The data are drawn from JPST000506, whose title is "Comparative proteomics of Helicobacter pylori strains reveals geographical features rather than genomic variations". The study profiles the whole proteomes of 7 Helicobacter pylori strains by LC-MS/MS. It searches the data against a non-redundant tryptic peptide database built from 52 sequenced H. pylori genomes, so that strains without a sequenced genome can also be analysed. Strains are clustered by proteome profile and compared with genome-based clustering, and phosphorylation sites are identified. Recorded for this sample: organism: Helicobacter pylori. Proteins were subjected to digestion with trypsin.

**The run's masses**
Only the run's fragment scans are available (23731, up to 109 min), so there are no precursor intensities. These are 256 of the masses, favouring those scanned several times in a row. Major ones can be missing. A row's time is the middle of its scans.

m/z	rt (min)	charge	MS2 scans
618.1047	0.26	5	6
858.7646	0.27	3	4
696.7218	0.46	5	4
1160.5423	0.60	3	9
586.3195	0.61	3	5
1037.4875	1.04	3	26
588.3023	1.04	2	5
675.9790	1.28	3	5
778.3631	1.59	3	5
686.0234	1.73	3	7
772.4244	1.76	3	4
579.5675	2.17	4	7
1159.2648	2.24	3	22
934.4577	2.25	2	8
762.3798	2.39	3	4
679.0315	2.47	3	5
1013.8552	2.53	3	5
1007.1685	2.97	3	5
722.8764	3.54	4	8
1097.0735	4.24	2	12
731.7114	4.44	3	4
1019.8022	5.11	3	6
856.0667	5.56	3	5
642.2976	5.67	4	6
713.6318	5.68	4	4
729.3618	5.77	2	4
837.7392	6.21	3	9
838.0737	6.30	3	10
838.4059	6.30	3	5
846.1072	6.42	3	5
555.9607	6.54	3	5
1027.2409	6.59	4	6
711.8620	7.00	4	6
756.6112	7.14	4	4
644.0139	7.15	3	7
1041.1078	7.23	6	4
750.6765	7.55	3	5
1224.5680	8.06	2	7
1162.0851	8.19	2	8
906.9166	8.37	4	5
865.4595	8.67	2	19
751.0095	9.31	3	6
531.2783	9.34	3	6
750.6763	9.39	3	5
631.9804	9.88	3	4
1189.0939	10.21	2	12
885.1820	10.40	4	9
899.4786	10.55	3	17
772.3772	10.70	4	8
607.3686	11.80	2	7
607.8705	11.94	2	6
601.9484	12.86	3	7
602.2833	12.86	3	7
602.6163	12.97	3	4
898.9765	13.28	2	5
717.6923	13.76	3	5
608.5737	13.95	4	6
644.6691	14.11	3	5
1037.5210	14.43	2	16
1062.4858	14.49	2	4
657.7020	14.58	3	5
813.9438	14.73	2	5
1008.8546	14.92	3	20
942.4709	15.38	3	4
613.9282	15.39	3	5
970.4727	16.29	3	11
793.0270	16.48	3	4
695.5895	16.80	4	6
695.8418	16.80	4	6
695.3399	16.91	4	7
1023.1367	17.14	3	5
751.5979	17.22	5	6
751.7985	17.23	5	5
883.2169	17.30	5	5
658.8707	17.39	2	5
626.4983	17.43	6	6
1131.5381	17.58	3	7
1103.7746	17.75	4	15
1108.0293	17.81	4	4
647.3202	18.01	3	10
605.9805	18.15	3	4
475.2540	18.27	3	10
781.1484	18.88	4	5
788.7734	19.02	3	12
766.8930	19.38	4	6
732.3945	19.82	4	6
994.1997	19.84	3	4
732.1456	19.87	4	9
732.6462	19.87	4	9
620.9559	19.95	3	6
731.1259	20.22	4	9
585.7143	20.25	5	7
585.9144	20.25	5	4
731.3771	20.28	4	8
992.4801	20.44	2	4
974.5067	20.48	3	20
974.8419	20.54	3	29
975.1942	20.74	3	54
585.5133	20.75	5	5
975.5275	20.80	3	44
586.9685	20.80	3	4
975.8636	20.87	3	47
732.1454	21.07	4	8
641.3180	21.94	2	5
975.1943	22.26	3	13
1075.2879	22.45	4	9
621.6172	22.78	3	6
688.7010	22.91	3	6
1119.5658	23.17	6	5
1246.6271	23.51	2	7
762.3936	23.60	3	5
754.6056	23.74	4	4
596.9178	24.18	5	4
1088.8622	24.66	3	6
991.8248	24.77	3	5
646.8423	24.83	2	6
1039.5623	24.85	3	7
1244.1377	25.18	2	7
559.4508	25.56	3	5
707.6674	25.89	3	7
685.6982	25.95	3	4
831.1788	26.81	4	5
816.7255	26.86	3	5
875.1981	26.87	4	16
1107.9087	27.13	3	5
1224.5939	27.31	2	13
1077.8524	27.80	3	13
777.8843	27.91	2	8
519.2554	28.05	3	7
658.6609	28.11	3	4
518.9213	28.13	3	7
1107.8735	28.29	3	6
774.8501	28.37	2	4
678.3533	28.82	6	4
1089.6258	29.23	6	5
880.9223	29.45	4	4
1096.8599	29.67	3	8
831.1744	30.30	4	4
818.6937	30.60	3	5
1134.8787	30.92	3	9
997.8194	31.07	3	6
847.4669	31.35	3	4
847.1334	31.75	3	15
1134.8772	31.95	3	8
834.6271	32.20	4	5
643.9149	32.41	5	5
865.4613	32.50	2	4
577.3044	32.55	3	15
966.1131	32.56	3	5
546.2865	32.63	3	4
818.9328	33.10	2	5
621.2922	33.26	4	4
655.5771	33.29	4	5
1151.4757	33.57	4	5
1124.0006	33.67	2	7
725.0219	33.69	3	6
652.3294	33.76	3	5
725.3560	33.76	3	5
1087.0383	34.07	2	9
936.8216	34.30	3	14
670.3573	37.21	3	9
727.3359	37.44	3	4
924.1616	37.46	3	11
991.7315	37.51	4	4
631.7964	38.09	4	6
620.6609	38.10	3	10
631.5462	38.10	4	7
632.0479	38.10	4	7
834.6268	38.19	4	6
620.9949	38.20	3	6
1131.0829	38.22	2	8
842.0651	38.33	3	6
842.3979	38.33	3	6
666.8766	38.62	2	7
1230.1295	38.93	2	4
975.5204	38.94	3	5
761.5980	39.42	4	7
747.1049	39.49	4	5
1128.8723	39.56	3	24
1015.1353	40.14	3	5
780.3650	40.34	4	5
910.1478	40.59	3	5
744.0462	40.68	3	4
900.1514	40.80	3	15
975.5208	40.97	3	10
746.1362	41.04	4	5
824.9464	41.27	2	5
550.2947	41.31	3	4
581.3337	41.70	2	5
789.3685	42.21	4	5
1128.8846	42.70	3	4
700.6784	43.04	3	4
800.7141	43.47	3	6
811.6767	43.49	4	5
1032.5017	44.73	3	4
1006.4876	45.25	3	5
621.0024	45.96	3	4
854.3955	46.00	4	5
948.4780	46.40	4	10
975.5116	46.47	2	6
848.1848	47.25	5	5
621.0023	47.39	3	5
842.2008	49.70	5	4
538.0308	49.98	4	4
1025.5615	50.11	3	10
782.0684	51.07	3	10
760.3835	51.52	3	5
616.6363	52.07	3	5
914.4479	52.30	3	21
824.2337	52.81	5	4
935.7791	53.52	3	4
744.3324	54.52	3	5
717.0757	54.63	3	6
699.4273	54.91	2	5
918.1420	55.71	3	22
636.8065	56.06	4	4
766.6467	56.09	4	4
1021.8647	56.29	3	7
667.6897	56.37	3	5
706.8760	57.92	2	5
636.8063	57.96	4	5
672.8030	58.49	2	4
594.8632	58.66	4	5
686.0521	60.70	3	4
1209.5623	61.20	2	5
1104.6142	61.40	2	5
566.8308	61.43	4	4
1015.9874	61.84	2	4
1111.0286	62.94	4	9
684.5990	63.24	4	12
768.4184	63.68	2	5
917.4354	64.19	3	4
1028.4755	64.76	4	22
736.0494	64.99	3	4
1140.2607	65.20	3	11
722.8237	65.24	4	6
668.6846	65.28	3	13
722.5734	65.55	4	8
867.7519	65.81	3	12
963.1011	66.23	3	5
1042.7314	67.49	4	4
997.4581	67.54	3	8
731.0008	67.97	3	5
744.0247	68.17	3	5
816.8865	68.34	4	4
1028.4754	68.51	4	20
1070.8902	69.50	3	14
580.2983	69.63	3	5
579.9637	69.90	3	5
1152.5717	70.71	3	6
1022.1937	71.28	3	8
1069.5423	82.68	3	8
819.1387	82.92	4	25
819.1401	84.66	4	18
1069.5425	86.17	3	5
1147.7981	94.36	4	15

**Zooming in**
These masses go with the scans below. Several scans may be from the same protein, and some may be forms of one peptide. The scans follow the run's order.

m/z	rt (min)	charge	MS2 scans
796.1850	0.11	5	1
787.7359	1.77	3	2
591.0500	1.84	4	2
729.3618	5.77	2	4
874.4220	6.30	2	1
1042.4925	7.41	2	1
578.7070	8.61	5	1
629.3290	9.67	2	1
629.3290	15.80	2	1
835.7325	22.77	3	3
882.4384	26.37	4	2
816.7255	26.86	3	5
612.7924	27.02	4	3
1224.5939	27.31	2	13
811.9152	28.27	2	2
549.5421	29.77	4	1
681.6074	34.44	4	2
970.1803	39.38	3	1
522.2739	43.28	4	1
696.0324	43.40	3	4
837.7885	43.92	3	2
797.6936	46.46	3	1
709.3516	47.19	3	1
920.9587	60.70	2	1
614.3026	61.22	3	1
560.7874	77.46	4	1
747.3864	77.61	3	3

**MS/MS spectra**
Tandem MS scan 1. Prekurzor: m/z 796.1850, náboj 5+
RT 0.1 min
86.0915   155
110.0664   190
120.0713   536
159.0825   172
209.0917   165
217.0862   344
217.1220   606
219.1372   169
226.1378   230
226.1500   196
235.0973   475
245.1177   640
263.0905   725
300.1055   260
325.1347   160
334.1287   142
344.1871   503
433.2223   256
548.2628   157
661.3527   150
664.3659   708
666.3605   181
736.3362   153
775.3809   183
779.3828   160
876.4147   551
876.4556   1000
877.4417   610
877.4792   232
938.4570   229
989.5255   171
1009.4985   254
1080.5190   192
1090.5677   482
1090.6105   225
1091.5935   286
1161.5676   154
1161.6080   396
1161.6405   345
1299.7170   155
Fragment matches: 664.3659 y5, 876.4556 y7 +PS[+27.9949], 989.5255 y8 +L, 1090.6105 y9 +T, 1161.6405 y10 +A, 1080.5190 b19-H2O 2+
Proposed sequence: FDAPFVLQSFC[+57.0215]HTAAYPKPSDVSLHATLPS[+27.9949]FITQR [0.30]; alternatively FDAPFVLQSFC[+57.0215]HTAAYPKPSDVSLHATLPSFIT[+27.9949]QR [0.10]
Source protein: a variant or close relative of Aconitate hydratase B (acnB, P56418), if the peptide is right

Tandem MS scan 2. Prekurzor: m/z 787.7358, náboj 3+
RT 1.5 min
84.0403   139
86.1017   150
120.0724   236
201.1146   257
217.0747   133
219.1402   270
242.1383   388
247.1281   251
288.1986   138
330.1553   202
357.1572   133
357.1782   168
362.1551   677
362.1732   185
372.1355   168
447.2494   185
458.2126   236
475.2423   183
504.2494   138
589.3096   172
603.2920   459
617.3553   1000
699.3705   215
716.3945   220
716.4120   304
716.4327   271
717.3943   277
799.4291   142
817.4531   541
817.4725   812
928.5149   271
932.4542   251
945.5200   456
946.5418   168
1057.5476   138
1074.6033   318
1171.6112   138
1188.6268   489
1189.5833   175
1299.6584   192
Fragment matches: 288.1986 y2 +LR, 617.3553 y5 +SEI, 716.4327 y6 +V, 817.4725 y7 +T, 945.5200 y8 +Q, 1188.6268 y10 +NE, 362.1732 b3 +VFD, 716.3945 b6 +IQI, 817.4531 b7 +T, 932.4542 b8 +D, 928.5149 y8-NH3, 1057.5476 y9-NH3, 1171.6112 y10-NH3, 1299.6584 y11-NH3, 699.3705 b6-NH3, 799.4291 b7-H2O
Proposed sequence: VFDIQITDLQNEQTVSEILR [0.99]
Source protein: Cag pathogenicity island protein (AM496_07585, A0ABD4B454)

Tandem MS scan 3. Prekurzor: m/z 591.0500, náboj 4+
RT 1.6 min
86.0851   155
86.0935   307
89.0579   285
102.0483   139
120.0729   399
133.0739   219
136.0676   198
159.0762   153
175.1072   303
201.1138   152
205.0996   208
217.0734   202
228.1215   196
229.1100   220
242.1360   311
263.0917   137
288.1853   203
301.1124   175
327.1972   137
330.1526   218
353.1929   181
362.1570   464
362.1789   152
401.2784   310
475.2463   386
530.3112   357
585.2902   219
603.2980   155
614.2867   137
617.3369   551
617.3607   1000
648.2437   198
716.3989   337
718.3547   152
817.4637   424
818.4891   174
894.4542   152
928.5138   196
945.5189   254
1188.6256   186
The same neutral mass as scan 2, at another charge and at about the same time. Recurring here: scan 2's b6, y5, y7, y8 and y10.
Fragment matches: 401.2784 y3 +ILR, 617.3607 y5 +SE, 817.4637 y7 +TV, 945.5189 y8 +Q, 1188.6256 y10 +NE, 475.2463 b4, 603.2980 b5 +Q, 716.3989 b6 +I, 928.5138 y8-NH3, 585.2902 b5-H2O, 86.0935 imm L/I
Proposed sequence: VFDIQITDLQNEQTVSEILR [0.90]
Source protein: Cag pathogenicity island protein (AM496_07585, A0ABD4B454)

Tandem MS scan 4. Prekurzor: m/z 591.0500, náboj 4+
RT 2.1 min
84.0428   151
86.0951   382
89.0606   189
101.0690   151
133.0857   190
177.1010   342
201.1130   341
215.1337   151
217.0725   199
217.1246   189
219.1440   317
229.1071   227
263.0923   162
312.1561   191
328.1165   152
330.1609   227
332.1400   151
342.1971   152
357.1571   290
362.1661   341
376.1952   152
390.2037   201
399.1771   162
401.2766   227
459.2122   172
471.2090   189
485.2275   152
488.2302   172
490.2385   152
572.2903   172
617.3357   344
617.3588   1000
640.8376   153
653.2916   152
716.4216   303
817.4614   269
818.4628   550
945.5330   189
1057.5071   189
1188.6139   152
Same precursor as scan 3. Shared peaks include that scan's y5, y8 and y10.
Fragment matches: 617.3588 y5, 716.4216 y6 +V, 945.5330 y8 +QT, 1188.6139 y10 +NE, 362.1661 b3 +VFD, 817.4614 b7, 219.1440 a2, 84.0428 imm E-H2O, 86.0951 imm L/I, 101.0690 imm Q
Proposed sequence: VFDIQITDLQNEQTVSEILR [0.90]
Source protein: Cag pathogenicity island protein (AM496_07585, A0ABD4B454)

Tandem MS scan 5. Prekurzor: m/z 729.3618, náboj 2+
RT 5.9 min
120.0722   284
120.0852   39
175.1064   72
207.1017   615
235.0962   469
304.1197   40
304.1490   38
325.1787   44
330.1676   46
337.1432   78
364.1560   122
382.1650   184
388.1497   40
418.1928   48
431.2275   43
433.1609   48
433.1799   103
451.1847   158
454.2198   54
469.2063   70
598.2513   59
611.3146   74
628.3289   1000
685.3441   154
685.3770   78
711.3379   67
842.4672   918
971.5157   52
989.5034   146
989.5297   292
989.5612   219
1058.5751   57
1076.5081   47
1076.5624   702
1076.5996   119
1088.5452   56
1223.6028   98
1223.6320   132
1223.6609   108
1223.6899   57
Fragment matches: 628.3289 y5, 842.4672 y7 +LT, 989.5297 y8 +F, 1076.5624 y9 +S, 1223.6320 y10 +F, 469.2063 b4, 611.3146 y5-NH3, 971.5157 y8-H2O, 364.1560 b3-H2O, 598.2513 b5-H2O, 711.3379 b6-H2O
Proposed sequence: SFFSFLTPLNER [0.90]
Source protein: tRNA uridine 5-carboxymethylaminomethyl modification enzyme MnmG (mnmG, A0A7K1NYV0)

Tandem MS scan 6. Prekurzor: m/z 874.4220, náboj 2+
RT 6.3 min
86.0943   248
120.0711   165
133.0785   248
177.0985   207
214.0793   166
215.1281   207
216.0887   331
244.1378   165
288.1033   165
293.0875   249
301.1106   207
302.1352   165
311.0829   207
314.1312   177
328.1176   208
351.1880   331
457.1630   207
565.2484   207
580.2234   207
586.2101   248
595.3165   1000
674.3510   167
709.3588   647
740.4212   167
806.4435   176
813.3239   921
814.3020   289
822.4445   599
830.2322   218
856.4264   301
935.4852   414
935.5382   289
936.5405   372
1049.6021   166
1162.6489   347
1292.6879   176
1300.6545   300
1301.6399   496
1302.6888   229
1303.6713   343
Fragment matches: 595.3165 y5, 709.3588 y6 +N, 822.4445 y7 +I, 935.5382 y8 +I, 1162.6489 y10 +NL, 457.1630 b5, 586.2101 b6 +E, 813.3239 b8 +NL, 328.1176 b4-H2O, 86.0943 imm L/I
Proposed sequence: GNSSQ[-17.0265]ENLIINPFGFK [0.30]; alternatively GN[-17.0265]SSQENLIINPFGFK [0.10]
Source protein: Cag pathogenicity island protein (AM496_07585, A0ABD4B454), if the peptide is right

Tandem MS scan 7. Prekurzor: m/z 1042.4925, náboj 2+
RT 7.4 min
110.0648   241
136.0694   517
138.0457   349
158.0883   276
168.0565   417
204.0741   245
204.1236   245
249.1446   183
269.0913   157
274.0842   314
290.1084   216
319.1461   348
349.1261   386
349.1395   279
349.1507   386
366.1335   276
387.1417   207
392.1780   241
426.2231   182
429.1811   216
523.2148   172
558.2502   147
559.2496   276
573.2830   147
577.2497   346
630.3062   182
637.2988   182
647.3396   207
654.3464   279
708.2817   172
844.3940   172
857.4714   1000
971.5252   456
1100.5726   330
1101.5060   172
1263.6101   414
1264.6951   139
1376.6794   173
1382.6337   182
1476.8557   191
Fragment matches: 647.3396 y6, 857.4714 y8 +PL, 971.5252 y9 +N, 1100.5726 y10 +E, 1263.6101 y11 +Y, 1376.6794 y12 +L, 349.1507 b3 +NAY, 630.3062 y6-NH3, 559.2496 b5-H2O, 654.3464 int PLNTID
Proposed sequence: NAYLDMLYENPLNTIDGK [0.60]; alternatively NAYLDMLYENPLNTLDGK [0.25]
Source protein: Alpha-(1,3)-fucosyltransferase (HG562_05210, A0AAE7TRI6)

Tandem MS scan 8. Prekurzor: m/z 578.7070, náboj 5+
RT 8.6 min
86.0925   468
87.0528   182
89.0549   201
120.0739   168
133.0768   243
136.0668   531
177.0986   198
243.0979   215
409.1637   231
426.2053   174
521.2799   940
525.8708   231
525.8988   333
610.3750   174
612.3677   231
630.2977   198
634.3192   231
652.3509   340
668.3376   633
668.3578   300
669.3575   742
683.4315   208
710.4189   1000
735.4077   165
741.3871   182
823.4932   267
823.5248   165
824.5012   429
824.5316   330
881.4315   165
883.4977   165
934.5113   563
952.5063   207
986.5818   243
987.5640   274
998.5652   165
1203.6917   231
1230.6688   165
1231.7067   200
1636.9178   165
Fragment matches: 668.3578 y6, 952.5063 y9 +GNL, 823.5248 b7, 986.5818 b8 +Y, 1636.9178 b14, 668.3376 y13-NH3 2+
Proposed sequence: MLRPLVIYPFHLGVTEAGNLFSSSIK [0.60]
Source protein: 4-hydroxy-3-methylbut-2-en-1-yl diphosphate synthase (flavodoxin) (ispG, O25342), if the peptide is right

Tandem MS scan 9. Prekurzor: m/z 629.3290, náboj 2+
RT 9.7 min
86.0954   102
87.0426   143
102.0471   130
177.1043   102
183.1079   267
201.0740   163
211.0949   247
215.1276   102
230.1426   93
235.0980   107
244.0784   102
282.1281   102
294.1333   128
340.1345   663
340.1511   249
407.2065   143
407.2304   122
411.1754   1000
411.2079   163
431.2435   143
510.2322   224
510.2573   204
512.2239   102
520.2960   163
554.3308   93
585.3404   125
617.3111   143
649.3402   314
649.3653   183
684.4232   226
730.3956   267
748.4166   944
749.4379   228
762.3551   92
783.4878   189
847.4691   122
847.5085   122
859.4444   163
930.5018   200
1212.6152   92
Fragment matches: 407.2304 y3 +LM[+15.9949]K, 649.3653 y5 +EI, 748.4166 y6 +V, 847.5085 y7 +V, 340.1511 b3 +[-17.0265]-QVE, 510.2573 b5 +AV, 86.0954 imm L/I
Proposed sequence: [-17.0265]-QVEAVVEILM[+15.9949]K [0.99]
Source protein: a variant or close relative of Aconitate hydratase B (acnB, P56418)

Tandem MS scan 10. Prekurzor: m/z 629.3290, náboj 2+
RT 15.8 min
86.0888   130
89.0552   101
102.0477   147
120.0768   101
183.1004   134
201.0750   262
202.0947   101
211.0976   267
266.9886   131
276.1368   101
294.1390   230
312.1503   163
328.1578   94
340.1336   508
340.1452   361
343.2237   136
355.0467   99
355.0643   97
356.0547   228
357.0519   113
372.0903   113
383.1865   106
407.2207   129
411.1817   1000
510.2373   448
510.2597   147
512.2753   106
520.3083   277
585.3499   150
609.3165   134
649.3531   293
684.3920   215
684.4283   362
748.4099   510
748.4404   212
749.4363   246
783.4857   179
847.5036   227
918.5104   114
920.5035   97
The same precursor as scan 9, but 6 min later. The peaks in common include scan 9's b3, b5, y3, y5 and y7.
Fragment matches: 407.2207 y3 +LM[+15.9949]K, 520.3083 y4 +I, 649.3531 y5 +E, 748.4404 y6 +V, 847.5036 y7 +V, 918.5104 y8 +A, 340.1452 b3 +[-17.0265]-QVE, 411.1817 b4 +A, 510.2597 b5 +V, 609.3165 b6 +V, 276.1368 y2-H2O, 585.3499 y5-CH4SO, 783.4857 y7-CH4SO, 312.1503 a3, 383.1865 a4
Proposed sequence: [-17.0265]-QVEAVVEILM[+15.9949]K [0.99]
Source protein: a variant or close relative of Aconitate hydratase B (acnB, P56418)

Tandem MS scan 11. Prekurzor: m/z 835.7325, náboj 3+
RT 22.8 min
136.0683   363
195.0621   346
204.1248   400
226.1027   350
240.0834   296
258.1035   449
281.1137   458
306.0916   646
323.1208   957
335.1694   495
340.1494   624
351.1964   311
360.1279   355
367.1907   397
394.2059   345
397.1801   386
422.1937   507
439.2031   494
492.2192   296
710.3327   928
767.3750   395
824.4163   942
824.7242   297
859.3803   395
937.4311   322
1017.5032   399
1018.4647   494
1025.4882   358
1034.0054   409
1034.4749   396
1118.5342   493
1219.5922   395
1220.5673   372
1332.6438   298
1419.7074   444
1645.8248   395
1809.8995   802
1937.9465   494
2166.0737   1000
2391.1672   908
Fragment matches: 351.1964 y3 +FGK, 710.3327 y6 +C[+57.0215]QA, 1017.5032 y8 +H[+57.0215]L, 1118.5342 y9 +T, 1219.5922 y10 +T, 1419.7074 y12 +SL, 767.3750 y13 2+ +N, 1809.8995 y15 +YL, 1937.9465 y16 +Q, 1034.0054 y17 2+ +E, 2166.0737 y18 +V, 2391.1672 y20 +PQ, 859.3803 b7, 1025.4882 y17-NH3 2+
Proposed sequence: NPQVEQYLNSLTTH[+57.0215]LC[+57.0215]QAFGK [0.75]
Source protein: a variant or close relative of NAD(P)H-dependent oxidoreductase (F7218_07480, A0A5M8VN75), if the peptide is right

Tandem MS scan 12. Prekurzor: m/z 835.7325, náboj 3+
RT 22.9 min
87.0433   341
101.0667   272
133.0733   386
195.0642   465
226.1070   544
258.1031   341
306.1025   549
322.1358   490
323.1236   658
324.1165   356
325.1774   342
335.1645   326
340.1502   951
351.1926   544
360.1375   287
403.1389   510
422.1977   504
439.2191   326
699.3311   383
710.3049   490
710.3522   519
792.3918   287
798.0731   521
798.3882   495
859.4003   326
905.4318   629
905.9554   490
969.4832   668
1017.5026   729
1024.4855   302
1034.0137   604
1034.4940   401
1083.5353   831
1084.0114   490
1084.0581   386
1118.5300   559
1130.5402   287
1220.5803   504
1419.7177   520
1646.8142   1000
Fragment matches: 1017.5026 y8, 1118.5300 y9 +T, 1419.7177 y12 +SLT, 710.3522 y12 2+, 1646.8142 y14 +LN, 969.4832 y16 2+ +QY, 1034.0137 y17 2+ +E, 1083.5353 y18 2+ +V, 859.4003 b7, 422.1977 b4-NH3, 360.1375 int C[+57.0215]QA
Proposed sequence: NPQVEQYLNSLTTH[+57.0215]LC[+57.0215]QAFGK [0.35]
Source protein: a variant or close relative of NAD(P)H-dependent oxidoreductase (F7218_07480, A0A5M8VN75), if the peptide is right

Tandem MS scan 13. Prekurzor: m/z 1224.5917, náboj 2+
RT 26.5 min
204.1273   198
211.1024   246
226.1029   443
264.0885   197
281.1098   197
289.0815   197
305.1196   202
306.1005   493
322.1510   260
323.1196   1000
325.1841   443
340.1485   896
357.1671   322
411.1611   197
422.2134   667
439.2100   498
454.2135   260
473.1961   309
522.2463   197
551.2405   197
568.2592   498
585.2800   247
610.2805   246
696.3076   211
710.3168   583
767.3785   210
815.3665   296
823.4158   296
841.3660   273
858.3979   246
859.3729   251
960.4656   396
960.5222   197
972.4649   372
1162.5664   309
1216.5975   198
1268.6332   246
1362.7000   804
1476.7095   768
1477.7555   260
Fragment matches: 710.3168 y6, 823.4158 y7 +L, 960.4656 y8 +H, 1162.5664 y10 +TT, 1362.7000 y12 +SL, 1476.7095 y13 +N, 568.2592 b5, 859.3729 b7 +QY, 972.4649 b8 +L, 322.1510 b3-H2O, 551.2405 b5-NH3, 841.3660 b7-H2O, 1268.6332 b11-H2O, 325.1841 int PQV
Proposed sequence: NPQVEQYLNSLTTHLC[+57.0215]QAFGK [0.90]
Source protein: a variant or close relative of NAD(P)H-dependent oxidoreductase (F7218_07480, A0A5M8VN75)

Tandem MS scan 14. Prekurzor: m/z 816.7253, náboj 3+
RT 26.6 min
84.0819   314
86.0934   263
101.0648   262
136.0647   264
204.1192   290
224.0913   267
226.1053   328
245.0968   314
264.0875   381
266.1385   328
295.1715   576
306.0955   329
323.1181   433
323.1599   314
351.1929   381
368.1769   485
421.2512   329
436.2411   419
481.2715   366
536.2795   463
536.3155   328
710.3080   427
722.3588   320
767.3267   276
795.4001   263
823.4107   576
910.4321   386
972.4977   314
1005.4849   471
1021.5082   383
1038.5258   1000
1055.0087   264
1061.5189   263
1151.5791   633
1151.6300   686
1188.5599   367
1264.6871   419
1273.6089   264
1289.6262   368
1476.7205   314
Fragment matches: 823.4107 y7, 1061.5189 y9 +TH, 1476.7205 y13, 795.4001 y14 2+ +L, 1005.4849 y17 2+ +EQY, 1055.0087 y18 2+ +V, 84.0819 imm K-NH3
Proposed sequence: NPQVEQYLNSLTTHLC[+57.0215]QAFGK [0.90]
Source protein: a variant or close relative of NAD(P)H-dependent oxidoreductase (F7218_07480, A0A5M8VN75)

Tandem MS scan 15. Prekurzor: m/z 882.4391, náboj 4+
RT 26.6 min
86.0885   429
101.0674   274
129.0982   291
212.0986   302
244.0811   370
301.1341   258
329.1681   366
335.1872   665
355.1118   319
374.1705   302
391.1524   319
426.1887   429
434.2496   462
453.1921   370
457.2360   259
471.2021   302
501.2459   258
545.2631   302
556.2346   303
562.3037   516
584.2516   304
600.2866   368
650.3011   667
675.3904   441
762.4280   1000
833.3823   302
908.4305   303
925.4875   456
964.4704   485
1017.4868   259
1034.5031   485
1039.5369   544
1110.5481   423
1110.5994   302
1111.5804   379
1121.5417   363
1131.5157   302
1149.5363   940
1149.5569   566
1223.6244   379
Fragment matches: 335.1872 y3 +STK, 434.2496 y4 +V, 562.3037 y5 +Q, 675.3904 y6 +L, 762.4280 y7 +S, 925.4875 y8 +Y, 1039.5369 y9 +N, 1110.5481 y10 +A, 964.4704 b9, 1149.5569 b11 +NA, 374.1705 b7-NH3 2+, 833.3823 b8-H2O
Proposed sequence: GVENIHNSINALQQDVQDNLTIANYSLQVSTK [0.90]
Source protein: a variant or close relative of Methyl-accepting chemotaxis protein (TlpA) (A0A6F8EBP9)

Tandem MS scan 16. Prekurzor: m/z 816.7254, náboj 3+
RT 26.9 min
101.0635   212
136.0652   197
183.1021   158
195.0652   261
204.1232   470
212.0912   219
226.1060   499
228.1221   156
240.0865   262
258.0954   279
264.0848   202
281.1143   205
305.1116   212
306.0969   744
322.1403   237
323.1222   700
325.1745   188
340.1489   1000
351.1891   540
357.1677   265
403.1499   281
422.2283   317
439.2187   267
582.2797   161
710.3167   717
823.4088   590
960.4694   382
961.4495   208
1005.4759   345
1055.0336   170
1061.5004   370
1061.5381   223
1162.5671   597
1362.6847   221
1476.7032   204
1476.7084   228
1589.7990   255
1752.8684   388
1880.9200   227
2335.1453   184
The same precursor as scan 14 and at about the same time. Shared peaks include that scan's y7, y9, y13 and y17 2+.
Fragment matches: 710.3167 y6, 823.4088 y7 +L, 960.4694 y8 +H, 1061.5381 y9 +T, 1162.5671 y10 +T, 1362.6847 y12 +SL, 1476.7084 y13 +N, 1589.7990 y14 +L, 1752.8684 y15 +Y, 1880.9200 y16 +Q, 1005.4759 y17 2+ +E, 1055.0336 y18 2+ +V
Proposed sequence: NPQVEQYLNSLTTHLC[+57.0215]QAFGK [0.99]
Source protein: a variant or close relative of NAD(P)H-dependent oxidoreductase (F7218_07480, A0A5M8VN75)

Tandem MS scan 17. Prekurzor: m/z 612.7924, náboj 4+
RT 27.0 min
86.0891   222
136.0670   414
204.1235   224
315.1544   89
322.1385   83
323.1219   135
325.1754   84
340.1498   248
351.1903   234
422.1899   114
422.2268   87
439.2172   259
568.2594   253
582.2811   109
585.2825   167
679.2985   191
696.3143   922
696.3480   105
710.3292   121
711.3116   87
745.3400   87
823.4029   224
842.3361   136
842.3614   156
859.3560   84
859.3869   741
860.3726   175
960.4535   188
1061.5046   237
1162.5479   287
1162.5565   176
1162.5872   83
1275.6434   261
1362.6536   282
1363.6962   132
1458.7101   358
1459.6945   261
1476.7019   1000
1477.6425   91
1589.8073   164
Same neutral mass as scan 14, at another charge and at about the same time. Recurring here: that scan's y7, y9 and y13.
Fragment matches: 710.3292 y6, 823.4029 y7 +L, 960.4535 y8 +H, 1061.5046 y9 +T, 1162.5565 y10 +T, 1275.6434 y11 +L, 1362.6536 y12 +S, 1476.7019 y13 +N, 1589.8073 y14 +L, 439.2172 b4, 568.2594 b5 +E, 696.3143 b6 +Q, 859.3869 b7 +Y, 1458.7101 y13-H2O, 1459.6945 y13-NH3, 679.2985 b6-NH3, 842.3614 b7-NH3, 582.2811 int PQVEQ, 745.3400 int PQVEQY
Proposed sequence: NPQVEQYLNSLTTHLC[+57.0215]QAFGK [0.90]
Source protein: a variant or close relative of NAD(P)H-dependent oxidoreductase (F7218_07480, A0A5M8VN75)

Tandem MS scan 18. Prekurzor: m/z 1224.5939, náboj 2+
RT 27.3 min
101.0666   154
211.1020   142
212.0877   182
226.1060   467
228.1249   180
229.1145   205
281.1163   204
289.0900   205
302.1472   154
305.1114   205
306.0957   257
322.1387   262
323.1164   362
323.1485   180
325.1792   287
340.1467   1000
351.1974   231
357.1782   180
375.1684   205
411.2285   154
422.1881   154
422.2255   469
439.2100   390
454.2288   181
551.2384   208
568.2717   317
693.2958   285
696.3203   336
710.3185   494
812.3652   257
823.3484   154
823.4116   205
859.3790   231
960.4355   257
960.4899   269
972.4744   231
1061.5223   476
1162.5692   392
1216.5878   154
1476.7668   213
Same precursor as scan 13. Recurring here: that scan's b5, b7, b8, y6, y7 and y10.
Fragment matches: 351.1974 y3 +FGK, 710.3185 y6 +C[+57.0215]QA, 823.4116 y7 +L, 960.4899 y8 +H, 1061.5223 y9 +T, 1162.5692 y10 +T, 568.2717 b5, 696.3203 b6 +Q, 859.3790 b7 +Y, 972.4744 b8 +L, 693.2958 y6-NH3, 551.2384 b5-NH3, 357.1782 int QVE, 454.2288 int PQVE
Proposed sequence: NPQVEQYLNSLTTHLC[+57.0215]QAFGK [0.99]
Source protein: a variant or close relative of NAD(P)H-dependent oxidoreductase (F7218_07480, A0A5M8VN75)

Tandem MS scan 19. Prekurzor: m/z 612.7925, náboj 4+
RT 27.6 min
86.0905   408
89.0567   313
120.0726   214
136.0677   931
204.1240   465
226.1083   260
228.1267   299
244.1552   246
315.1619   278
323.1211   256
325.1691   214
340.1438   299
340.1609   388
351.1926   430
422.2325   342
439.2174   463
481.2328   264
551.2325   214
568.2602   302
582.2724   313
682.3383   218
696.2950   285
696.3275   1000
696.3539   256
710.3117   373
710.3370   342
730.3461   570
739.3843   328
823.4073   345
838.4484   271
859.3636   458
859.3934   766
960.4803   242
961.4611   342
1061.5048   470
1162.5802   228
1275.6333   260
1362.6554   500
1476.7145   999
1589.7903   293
The same precursor as scan 17. The peaks in common include that scan's y6, y7, y9, y10, y11, y12, y13 and y14.
Fragment matches: 422.2325 y4, 710.3370 y6 +C[+57.0215]Q, 823.4073 y7 +L, 960.4803 y8 +H, 1061.5048 y9 +T, 1162.5802 y10 +T, 1275.6333 y11 +L, 1362.6554 y12 +S, 1476.7145 y13 +N, 1589.7903 y14 +L, 340.1609 b3 +NPQ, 568.2602 b5 +VE, 696.3275 b6 +Q, 859.3934 b7 +Y, 730.3461 y13-NH3 2+, 551.2325 b5-NH3, 315.1619 int LNS
Proposed sequence: NPQVEQYLNSLTTHLC[+57.0215]QAFGK [0.99]
Source protein: a variant or close relative of NAD(P)H-dependent oxidoreductase (F7218_07480, A0A5M8VN75)

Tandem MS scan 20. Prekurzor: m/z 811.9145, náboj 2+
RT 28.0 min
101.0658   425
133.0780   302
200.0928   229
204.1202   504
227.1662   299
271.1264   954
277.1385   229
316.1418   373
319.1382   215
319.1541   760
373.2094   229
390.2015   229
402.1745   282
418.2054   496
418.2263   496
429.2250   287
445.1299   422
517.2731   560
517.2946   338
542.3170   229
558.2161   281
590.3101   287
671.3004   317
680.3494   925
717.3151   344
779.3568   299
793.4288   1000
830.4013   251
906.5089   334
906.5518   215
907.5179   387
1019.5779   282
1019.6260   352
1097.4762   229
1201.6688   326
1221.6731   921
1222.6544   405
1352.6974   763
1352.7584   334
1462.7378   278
Fragment matches: 319.1541 y3 +DGK, 418.2263 y4 +V, 517.2946 y5 +V, 680.3494 y6 +Y, 793.4288 y7 +L, 906.5089 y8 +I, 1019.6260 y9 +L, 1221.6731 y11 +SD, 1352.6974 y12 +M, 402.1745 b4, 717.3151 b7 +SDL, 830.4013 b8 +I, 1462.7378 y13-H2O, 907.5179 y8 M+1
Proposed sequence: AAQMSDLILYVVDGK [0.99]
Source protein: GTPase Der (der, O25505)

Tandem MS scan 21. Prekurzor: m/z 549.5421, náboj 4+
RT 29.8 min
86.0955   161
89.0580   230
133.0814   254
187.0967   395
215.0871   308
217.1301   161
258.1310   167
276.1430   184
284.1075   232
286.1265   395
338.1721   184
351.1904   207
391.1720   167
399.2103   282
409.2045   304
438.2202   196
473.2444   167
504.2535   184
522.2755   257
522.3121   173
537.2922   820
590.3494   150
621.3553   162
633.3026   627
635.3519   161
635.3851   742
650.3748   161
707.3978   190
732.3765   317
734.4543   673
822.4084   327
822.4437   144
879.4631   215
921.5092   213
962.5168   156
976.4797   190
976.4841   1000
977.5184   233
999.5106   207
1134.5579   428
Fragment matches: 633.3026 y5, 732.3765 y6 +V, 879.4631 y7 +F, 976.4841 y8 +P, 1134.5579 y10 +SA, 522.3121 b5, 635.3851 b6 +L, 734.4543 b7 +V, 86.0955 imm L/I
Proposed sequence: SHIALLVLDVSAPFVELDEK [0.90]
Source protein: GTPase Der (der, O25505)

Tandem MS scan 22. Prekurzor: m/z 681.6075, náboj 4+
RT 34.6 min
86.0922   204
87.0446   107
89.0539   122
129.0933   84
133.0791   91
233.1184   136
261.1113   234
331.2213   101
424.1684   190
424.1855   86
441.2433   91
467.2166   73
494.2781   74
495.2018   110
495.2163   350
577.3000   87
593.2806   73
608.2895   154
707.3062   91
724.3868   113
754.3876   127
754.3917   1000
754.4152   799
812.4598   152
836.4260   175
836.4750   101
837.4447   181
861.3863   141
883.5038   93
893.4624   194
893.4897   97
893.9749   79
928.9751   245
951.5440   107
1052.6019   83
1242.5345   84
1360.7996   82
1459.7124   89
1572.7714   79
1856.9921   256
Fragment matches: 754.4152 y6, 593.2806 b5, 707.3062 b6 +N, 861.3863 b8 +PG, 1459.7124 b13, 836.4260 b15 2+ +LV, 893.4624 b16 2+ +N, 1856.9921 b17 +A, 928.9751 b17 2+, 951.5440 y17-H2O 2+, 424.1855 int PYY, 495.2163 int PYYA
Proposed sequence: FKGEMNPGITLRDLVNAIPYYAIK [0.90]
Source protein: Aconitate hydratase B (acnB, P56418)

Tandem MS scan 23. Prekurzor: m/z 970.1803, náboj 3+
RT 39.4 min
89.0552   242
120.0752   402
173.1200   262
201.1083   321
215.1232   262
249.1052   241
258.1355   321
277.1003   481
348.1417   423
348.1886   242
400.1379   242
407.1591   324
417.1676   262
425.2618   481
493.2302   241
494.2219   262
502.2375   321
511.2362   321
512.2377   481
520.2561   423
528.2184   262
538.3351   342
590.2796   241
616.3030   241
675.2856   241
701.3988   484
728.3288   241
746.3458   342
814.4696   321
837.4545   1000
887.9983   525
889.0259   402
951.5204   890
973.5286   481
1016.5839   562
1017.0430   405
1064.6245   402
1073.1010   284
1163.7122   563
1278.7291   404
Fragment matches: 425.2618 y3 +HLR, 701.3988 y5 +YI, 1064.6245 y8 +LHL, 1163.7122 y9 +V, 1278.7291 y10 +D, 887.9983 y15 2+, 1016.5839 y18 2+ +SGI, 1073.1010 y19 2+ +I, 348.1886 b3 +SLF, 746.3458 b7-H2O
Proposed sequence: SLFEASEISGITPANLDVLHLYIHLR [0.90]
Source protein: tRNA uridine 5-carboxymethylaminomethyl modification enzyme MnmG (mnmG, A0A7K1NYV0)

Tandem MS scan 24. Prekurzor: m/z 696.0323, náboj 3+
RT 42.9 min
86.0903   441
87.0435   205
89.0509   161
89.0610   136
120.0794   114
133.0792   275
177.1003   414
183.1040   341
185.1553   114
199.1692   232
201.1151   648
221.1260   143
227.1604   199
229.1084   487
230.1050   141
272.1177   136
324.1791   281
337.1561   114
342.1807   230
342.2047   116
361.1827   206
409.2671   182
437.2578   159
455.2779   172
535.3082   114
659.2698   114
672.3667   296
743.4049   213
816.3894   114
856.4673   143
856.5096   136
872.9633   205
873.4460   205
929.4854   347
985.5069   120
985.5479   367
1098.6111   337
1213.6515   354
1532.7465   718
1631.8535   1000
Fragment matches: 856.5096 y7, 985.5479 y8 +E, 1098.6111 y9 +L, 1213.6515 y10 +D, 1532.7465 y13 +DGF, 1631.8535 y14 +V, 872.9633 y15 2+ +I, 342.2047 b3 +EVL, 455.2779 b4 +I, 672.3667 y11-NH3 2+, 120.0794 imm F
Proposed sequence: EVLIVDGFDLELAHQLFK [0.90]
Source protein: Polyamine aminopropyltransferase (speE, O25503)

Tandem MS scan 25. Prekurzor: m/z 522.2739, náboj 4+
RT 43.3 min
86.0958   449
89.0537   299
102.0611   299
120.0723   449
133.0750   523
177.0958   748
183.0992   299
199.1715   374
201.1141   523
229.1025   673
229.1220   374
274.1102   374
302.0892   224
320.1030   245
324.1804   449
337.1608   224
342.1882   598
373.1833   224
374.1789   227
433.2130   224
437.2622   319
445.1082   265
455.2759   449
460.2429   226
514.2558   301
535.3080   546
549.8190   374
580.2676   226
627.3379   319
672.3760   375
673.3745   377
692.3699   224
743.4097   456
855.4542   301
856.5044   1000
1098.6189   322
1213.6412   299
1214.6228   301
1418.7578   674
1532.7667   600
The same neutral mass as scan 24, in a different charge state and at about the same time. Recurring here: scan 24's b4, y7, y9, y10 and y13.
Fragment matches: 672.3760 y5, 743.4097 y6 +A, 856.5044 y7 +L, 1098.6189 y9 +LE, 549.8190 y9 2+, 1213.6412 y10 +D, 1532.7667 y13 +DGF, 229.1220 b2 +EV, 455.2759 b4 +LI, 855.4542 b8-H2O, 337.1608 int AHQ, 86.0958 imm L/I
Proposed sequence: EVLIVDGFDLELAHQLFK [0.90]
Source protein: Polyamine aminopropyltransferase (speE, O25503)

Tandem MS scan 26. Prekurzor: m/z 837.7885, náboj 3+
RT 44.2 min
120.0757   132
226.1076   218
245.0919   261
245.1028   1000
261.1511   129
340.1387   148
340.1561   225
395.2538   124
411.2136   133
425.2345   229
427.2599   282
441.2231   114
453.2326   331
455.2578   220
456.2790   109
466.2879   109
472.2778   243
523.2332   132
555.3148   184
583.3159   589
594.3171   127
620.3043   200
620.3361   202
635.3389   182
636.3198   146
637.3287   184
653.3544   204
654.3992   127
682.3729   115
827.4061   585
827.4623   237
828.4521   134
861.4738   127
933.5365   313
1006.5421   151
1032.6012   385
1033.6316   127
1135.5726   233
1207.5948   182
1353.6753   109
Fragment matches: none made
Proposed sequence: no reliable match

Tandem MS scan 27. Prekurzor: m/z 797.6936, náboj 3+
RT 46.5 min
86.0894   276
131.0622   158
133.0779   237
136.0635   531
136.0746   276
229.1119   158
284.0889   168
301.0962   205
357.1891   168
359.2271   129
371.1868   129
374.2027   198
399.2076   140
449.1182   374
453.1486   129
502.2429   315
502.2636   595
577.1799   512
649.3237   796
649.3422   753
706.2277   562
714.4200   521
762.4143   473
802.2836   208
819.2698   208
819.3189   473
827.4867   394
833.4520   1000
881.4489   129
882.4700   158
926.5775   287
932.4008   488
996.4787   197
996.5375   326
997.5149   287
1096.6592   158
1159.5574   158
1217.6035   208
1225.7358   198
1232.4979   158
Fragment matches: 502.2636 y6, 649.3422 y7 +F, 762.4143 y8 +I, 833.4520 y9 +A, 996.5375 y10 +Y, 1159.5574 y11 +Y, 577.1799 b4, 706.2277 b5 +E, 819.3189 b6 +L, 932.4008 b7 +I, 1232.4979 b10 +NEG, 357.1891 y4-NH3, 802.2836 b6-NH3, 371.1868 int QEL, 136.0746 imm Y
Proposed sequence: [+57.0215]-M[+15.9949]DEQELINEGYYAIFGAAGAR [0.35]
Source protein: Aconitate hydratase B (acnB, P56418), if the peptide is right

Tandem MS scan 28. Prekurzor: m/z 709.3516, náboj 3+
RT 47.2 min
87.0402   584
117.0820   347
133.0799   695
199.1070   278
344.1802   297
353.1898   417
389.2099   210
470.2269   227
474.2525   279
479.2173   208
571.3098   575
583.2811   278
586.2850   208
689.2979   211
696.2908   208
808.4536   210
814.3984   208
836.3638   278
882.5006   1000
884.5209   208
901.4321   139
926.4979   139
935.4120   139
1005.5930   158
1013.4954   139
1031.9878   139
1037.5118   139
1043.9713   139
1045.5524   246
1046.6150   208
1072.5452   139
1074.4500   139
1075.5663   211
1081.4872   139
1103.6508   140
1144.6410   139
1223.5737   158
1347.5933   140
Fragment matches: 571.3098 y5, 882.5006 y8 +PTI, 1045.5524 y9 +Y, 1144.6410 y10 +V, 479.2173 b4
Proposed sequence: SYLDDLFQVYPTIPEGLR [0.90]
Source protein: Type II restriction enzyme (Q8VTE8)

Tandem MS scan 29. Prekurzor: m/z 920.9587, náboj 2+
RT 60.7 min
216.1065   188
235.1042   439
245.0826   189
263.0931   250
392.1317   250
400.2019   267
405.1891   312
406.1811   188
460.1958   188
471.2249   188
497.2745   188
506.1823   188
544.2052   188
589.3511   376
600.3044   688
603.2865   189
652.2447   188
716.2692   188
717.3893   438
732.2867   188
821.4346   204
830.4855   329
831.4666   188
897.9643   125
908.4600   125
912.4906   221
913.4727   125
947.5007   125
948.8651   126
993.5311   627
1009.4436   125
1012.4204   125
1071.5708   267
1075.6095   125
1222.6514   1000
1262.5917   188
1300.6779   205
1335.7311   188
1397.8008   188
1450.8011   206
Fragment matches: 589.3511 y5, 830.4855 y7 +LQ, 497.2745 y8 2+ +Y, 1222.6514 y10 +TQ, 1335.7311 y11 +L, 506.1823 b4, 235.1042 a2
Proposed sequence: DFENLTQYLQESLLK [0.90]
Source protein: a variant or close relative of D-glycero-beta-D-manno-heptose-1,7-bisphosphate 7-phosphatase (gmhB, Q9ZKY8)

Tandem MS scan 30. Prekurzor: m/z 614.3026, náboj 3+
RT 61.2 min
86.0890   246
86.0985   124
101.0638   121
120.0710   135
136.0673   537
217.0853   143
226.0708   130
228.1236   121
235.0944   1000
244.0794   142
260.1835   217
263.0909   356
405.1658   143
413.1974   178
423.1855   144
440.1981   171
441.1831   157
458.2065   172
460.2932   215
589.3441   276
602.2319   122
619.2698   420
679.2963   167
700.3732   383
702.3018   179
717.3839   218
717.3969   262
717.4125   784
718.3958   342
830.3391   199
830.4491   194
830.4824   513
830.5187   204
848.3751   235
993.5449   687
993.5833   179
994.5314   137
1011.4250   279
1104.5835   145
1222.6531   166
Same neutral mass as scan 29, at another charge. The peaks in common include scan 29's y5, y7 and y10.
Fragment matches: 589.3441 y5, 717.4125 y6 +Q, 830.4824 y7 +L, 993.5449 y8 +Y, 1222.6531 y10 +TQ, 619.2698 b5, 848.3751 b7 +TQ, 1011.4250 b8 +Y, 700.3732 y6-NH3, 1104.5835 y9-NH3, 602.2319 b5-NH3, 702.3018 b6-H2O, 86.0985 imm L/I
Proposed sequence: DFENLTQYLQESLLK [0.90]
Source protein: a variant or close relative of D-glycero-beta-D-manno-heptose-1,7-bisphosphate 7-phosphatase (gmhB, Q9ZKY8)

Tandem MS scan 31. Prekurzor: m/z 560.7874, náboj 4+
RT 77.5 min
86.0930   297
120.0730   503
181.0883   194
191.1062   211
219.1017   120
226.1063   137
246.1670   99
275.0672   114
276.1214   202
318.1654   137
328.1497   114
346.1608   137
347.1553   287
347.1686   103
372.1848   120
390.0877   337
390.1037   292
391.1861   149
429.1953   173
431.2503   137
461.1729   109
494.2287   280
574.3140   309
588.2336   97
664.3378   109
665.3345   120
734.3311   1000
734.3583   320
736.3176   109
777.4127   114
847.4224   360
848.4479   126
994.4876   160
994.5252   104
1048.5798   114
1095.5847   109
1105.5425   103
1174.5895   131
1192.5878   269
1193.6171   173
Fragment matches: 574.3140 y5, 734.3311 y6 +C[+57.0215], 847.4224 y7 +I, 994.4876 y8 +F, 1192.5878 y10 +PT, 347.1686 b3 +AFQ, 494.2287 b4 +F, 664.3378 b6 +LG, 777.4127 b7 +L, 1048.5798 b10 +SAL, 1174.5895 y10-H2O, 390.1037 int C[+57.0215]ND, 86.0930 imm L/I
Proposed sequence: AFQFLGLSALPTFIC[+57.0215]NDVVK [0.90]
Source protein: NAD(P)H-dependent oxidoreductase (F7218_07480, A0A5M8VN75)

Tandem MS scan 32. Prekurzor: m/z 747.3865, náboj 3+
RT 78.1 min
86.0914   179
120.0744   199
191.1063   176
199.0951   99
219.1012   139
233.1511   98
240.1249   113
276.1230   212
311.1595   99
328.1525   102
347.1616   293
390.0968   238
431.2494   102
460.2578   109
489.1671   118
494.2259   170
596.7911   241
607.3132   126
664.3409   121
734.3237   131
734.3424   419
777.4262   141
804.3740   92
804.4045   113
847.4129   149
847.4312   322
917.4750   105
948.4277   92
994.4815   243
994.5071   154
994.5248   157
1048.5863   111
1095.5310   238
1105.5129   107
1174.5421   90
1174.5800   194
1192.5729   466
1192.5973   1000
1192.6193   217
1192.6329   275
Same neutral mass as scan 31, at another charge. The peaks in common include that scan's b6, b7, b10, y6, y7, y8 and y10.
Fragment matches: 734.3424 y6, 847.4312 y7 +I, 994.5071 y8 +F, 1095.5310 y9 +T, 1192.5973 y10 +P, 607.3132 b5, 664.3409 b6 +G, 777.4262 b7 +L, 1048.5863 b10 +SAL, 1174.5800 y10-H2O, 917.4750 b9-H2O
Proposed sequence: AFQFLGLSALPTFIC[+57.0215]NDVVK [0.90]
Source protein: NAD(P)H-dependent oxidoreductase (F7218_07480, A0A5M8VN75)

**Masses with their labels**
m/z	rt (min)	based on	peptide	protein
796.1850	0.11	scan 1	FDAPFVLQSFC[+57.0215]HTAAYPKPSDVSLHATLPS[+27.9949]FITQR (only a guess)	a variant or close relative of acnB, if the peptide is right
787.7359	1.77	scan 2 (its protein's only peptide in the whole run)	VFDIQITDLQNEQTVSEILR	Cag pathogenicity island protein (A0ABD4B454) (rests on one peptide)
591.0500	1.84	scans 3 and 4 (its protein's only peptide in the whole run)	VFDIQITDLQNEQTVSEILR	Cag pathogenicity island protein (A0ABD4B454) (rests on one peptide)
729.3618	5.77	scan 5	SFFSFLTPLNER	mnmG
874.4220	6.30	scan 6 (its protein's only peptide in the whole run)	GNSSQ[-17.0265]ENLIINPFGFK (only a guess)	Cag pathogenicity island protein (A0ABD4B454), if the peptide is right (rests on one peptide)
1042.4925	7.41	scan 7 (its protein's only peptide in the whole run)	NAYLDMLYENPLNTIDGK (I or L uncertain)	Alpha-(1,3)-fucosyltransferase (A0AAE7TRI6) (rests on one peptide)
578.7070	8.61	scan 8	MLRPLVIYPFHLGVTEAGNLFSSSIK (uncertain)	ispG, if the peptide is right
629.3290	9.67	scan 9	[-17.0265]-QVEAVVEILM[+15.9949]K	a variant or close relative of acnB
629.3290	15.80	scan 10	[-17.0265]-QVEAVVEILM[+15.9949]K	a variant or close relative of acnB
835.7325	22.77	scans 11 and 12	NPQVEQYLNSLTTH[+57.0215]LC[+57.0215]QAFGK (uncertain)	a variant or close relative of NAD(P)H-dependent oxidoreductase (A0A5M8VN75), if the peptide is right
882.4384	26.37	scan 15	GVENIHNSINALQQDVQDNLTIANYSLQVSTK	a variant or close relative of Methyl-accepting chemotaxis protein (TlpA) (A0A6F8EBP9)
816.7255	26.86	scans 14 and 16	NPQVEQYLNSLTTHLC[+57.0215]QAFGK	a variant or close relative of NAD(P)H-dependent oxidoreductase (A0A5M8VN75)
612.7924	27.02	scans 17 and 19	NPQVEQYLNSLTTHLC[+57.0215]QAFGK	a variant or close relative of NAD(P)H-dependent oxidoreductase (A0A5M8VN75)
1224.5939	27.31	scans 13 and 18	NPQVEQYLNSLTTHLC[+57.0215]QAFGK	a variant or close relative of NAD(P)H-dependent oxidoreductase (A0A5M8VN75)
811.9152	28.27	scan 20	AAQMSDLILYVVDGK	der
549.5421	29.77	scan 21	SHIALLVLDVSAPFVELDEK	der
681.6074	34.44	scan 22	FKGEMNPGITLRDLVNAIPYYAIK	acnB
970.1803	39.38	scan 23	SLFEASEISGITPANLDVLHLYIHLR	mnmG
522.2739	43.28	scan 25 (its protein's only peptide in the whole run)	EVLIVDGFDLELAHQLFK	speE (rests on one peptide)
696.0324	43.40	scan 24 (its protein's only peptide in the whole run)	EVLIVDGFDLELAHQLFK	speE (rests on one peptide)
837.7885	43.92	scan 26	unknown	-
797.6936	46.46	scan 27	[+57.0215]-M[+15.9949]DEQELINEGYYAIFGAAGAR (only a guess)	acnB, if the peptide is right
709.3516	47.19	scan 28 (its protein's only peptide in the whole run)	SYLDDLFQVYPTIPEGLR	Type II restriction enzyme (Q8VTE8) (rests on one peptide)
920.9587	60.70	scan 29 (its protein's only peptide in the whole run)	DFENLTQYLQESLLK	a variant or close relative of gmhB (rests on one peptide)
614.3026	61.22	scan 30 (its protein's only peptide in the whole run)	DFENLTQYLQESLLK	a variant or close relative of gmhB (rests on one peptide)
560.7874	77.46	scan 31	AFQFLGLSALPTFIC[+57.0215]NDVVK	NAD(P)H-dependent oxidoreductase (A0A5M8VN75)
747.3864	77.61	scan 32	AFQFLGLSALPTFIC[+57.0215]NDVVK	NAD(P)H-dependent oxidoreductase (A0A5M8VN75)

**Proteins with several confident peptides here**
- Scans 5 and 23: 2 peptides of tRNA uridine 5-carboxymethylaminomethyl modification enzyme MnmG (mnmG, A0A7K1NYV0). These scans cover residues 522-533 and 593-618 of its 621 residues.
- Scans 9, 10 and 22: 2 peptides of Aconitate hydratase B (acnB, P56418) or of its close relatives. Scans 1 and 27 may belong here too.
- Scans 13, 14, 16, 17, 18, 19, 31 and 32: 2 peptides of NAD(P)H-dependent oxidoreductase (F7218_07480, A0A5M8VN75) or of its close relatives. Scans 11 and 12 may belong here too.
- Scans 20 and 21: 2 peptides of GTPase Der (der, O25505). These scans cover residues 83-97 and 278-297 of its 458 residues.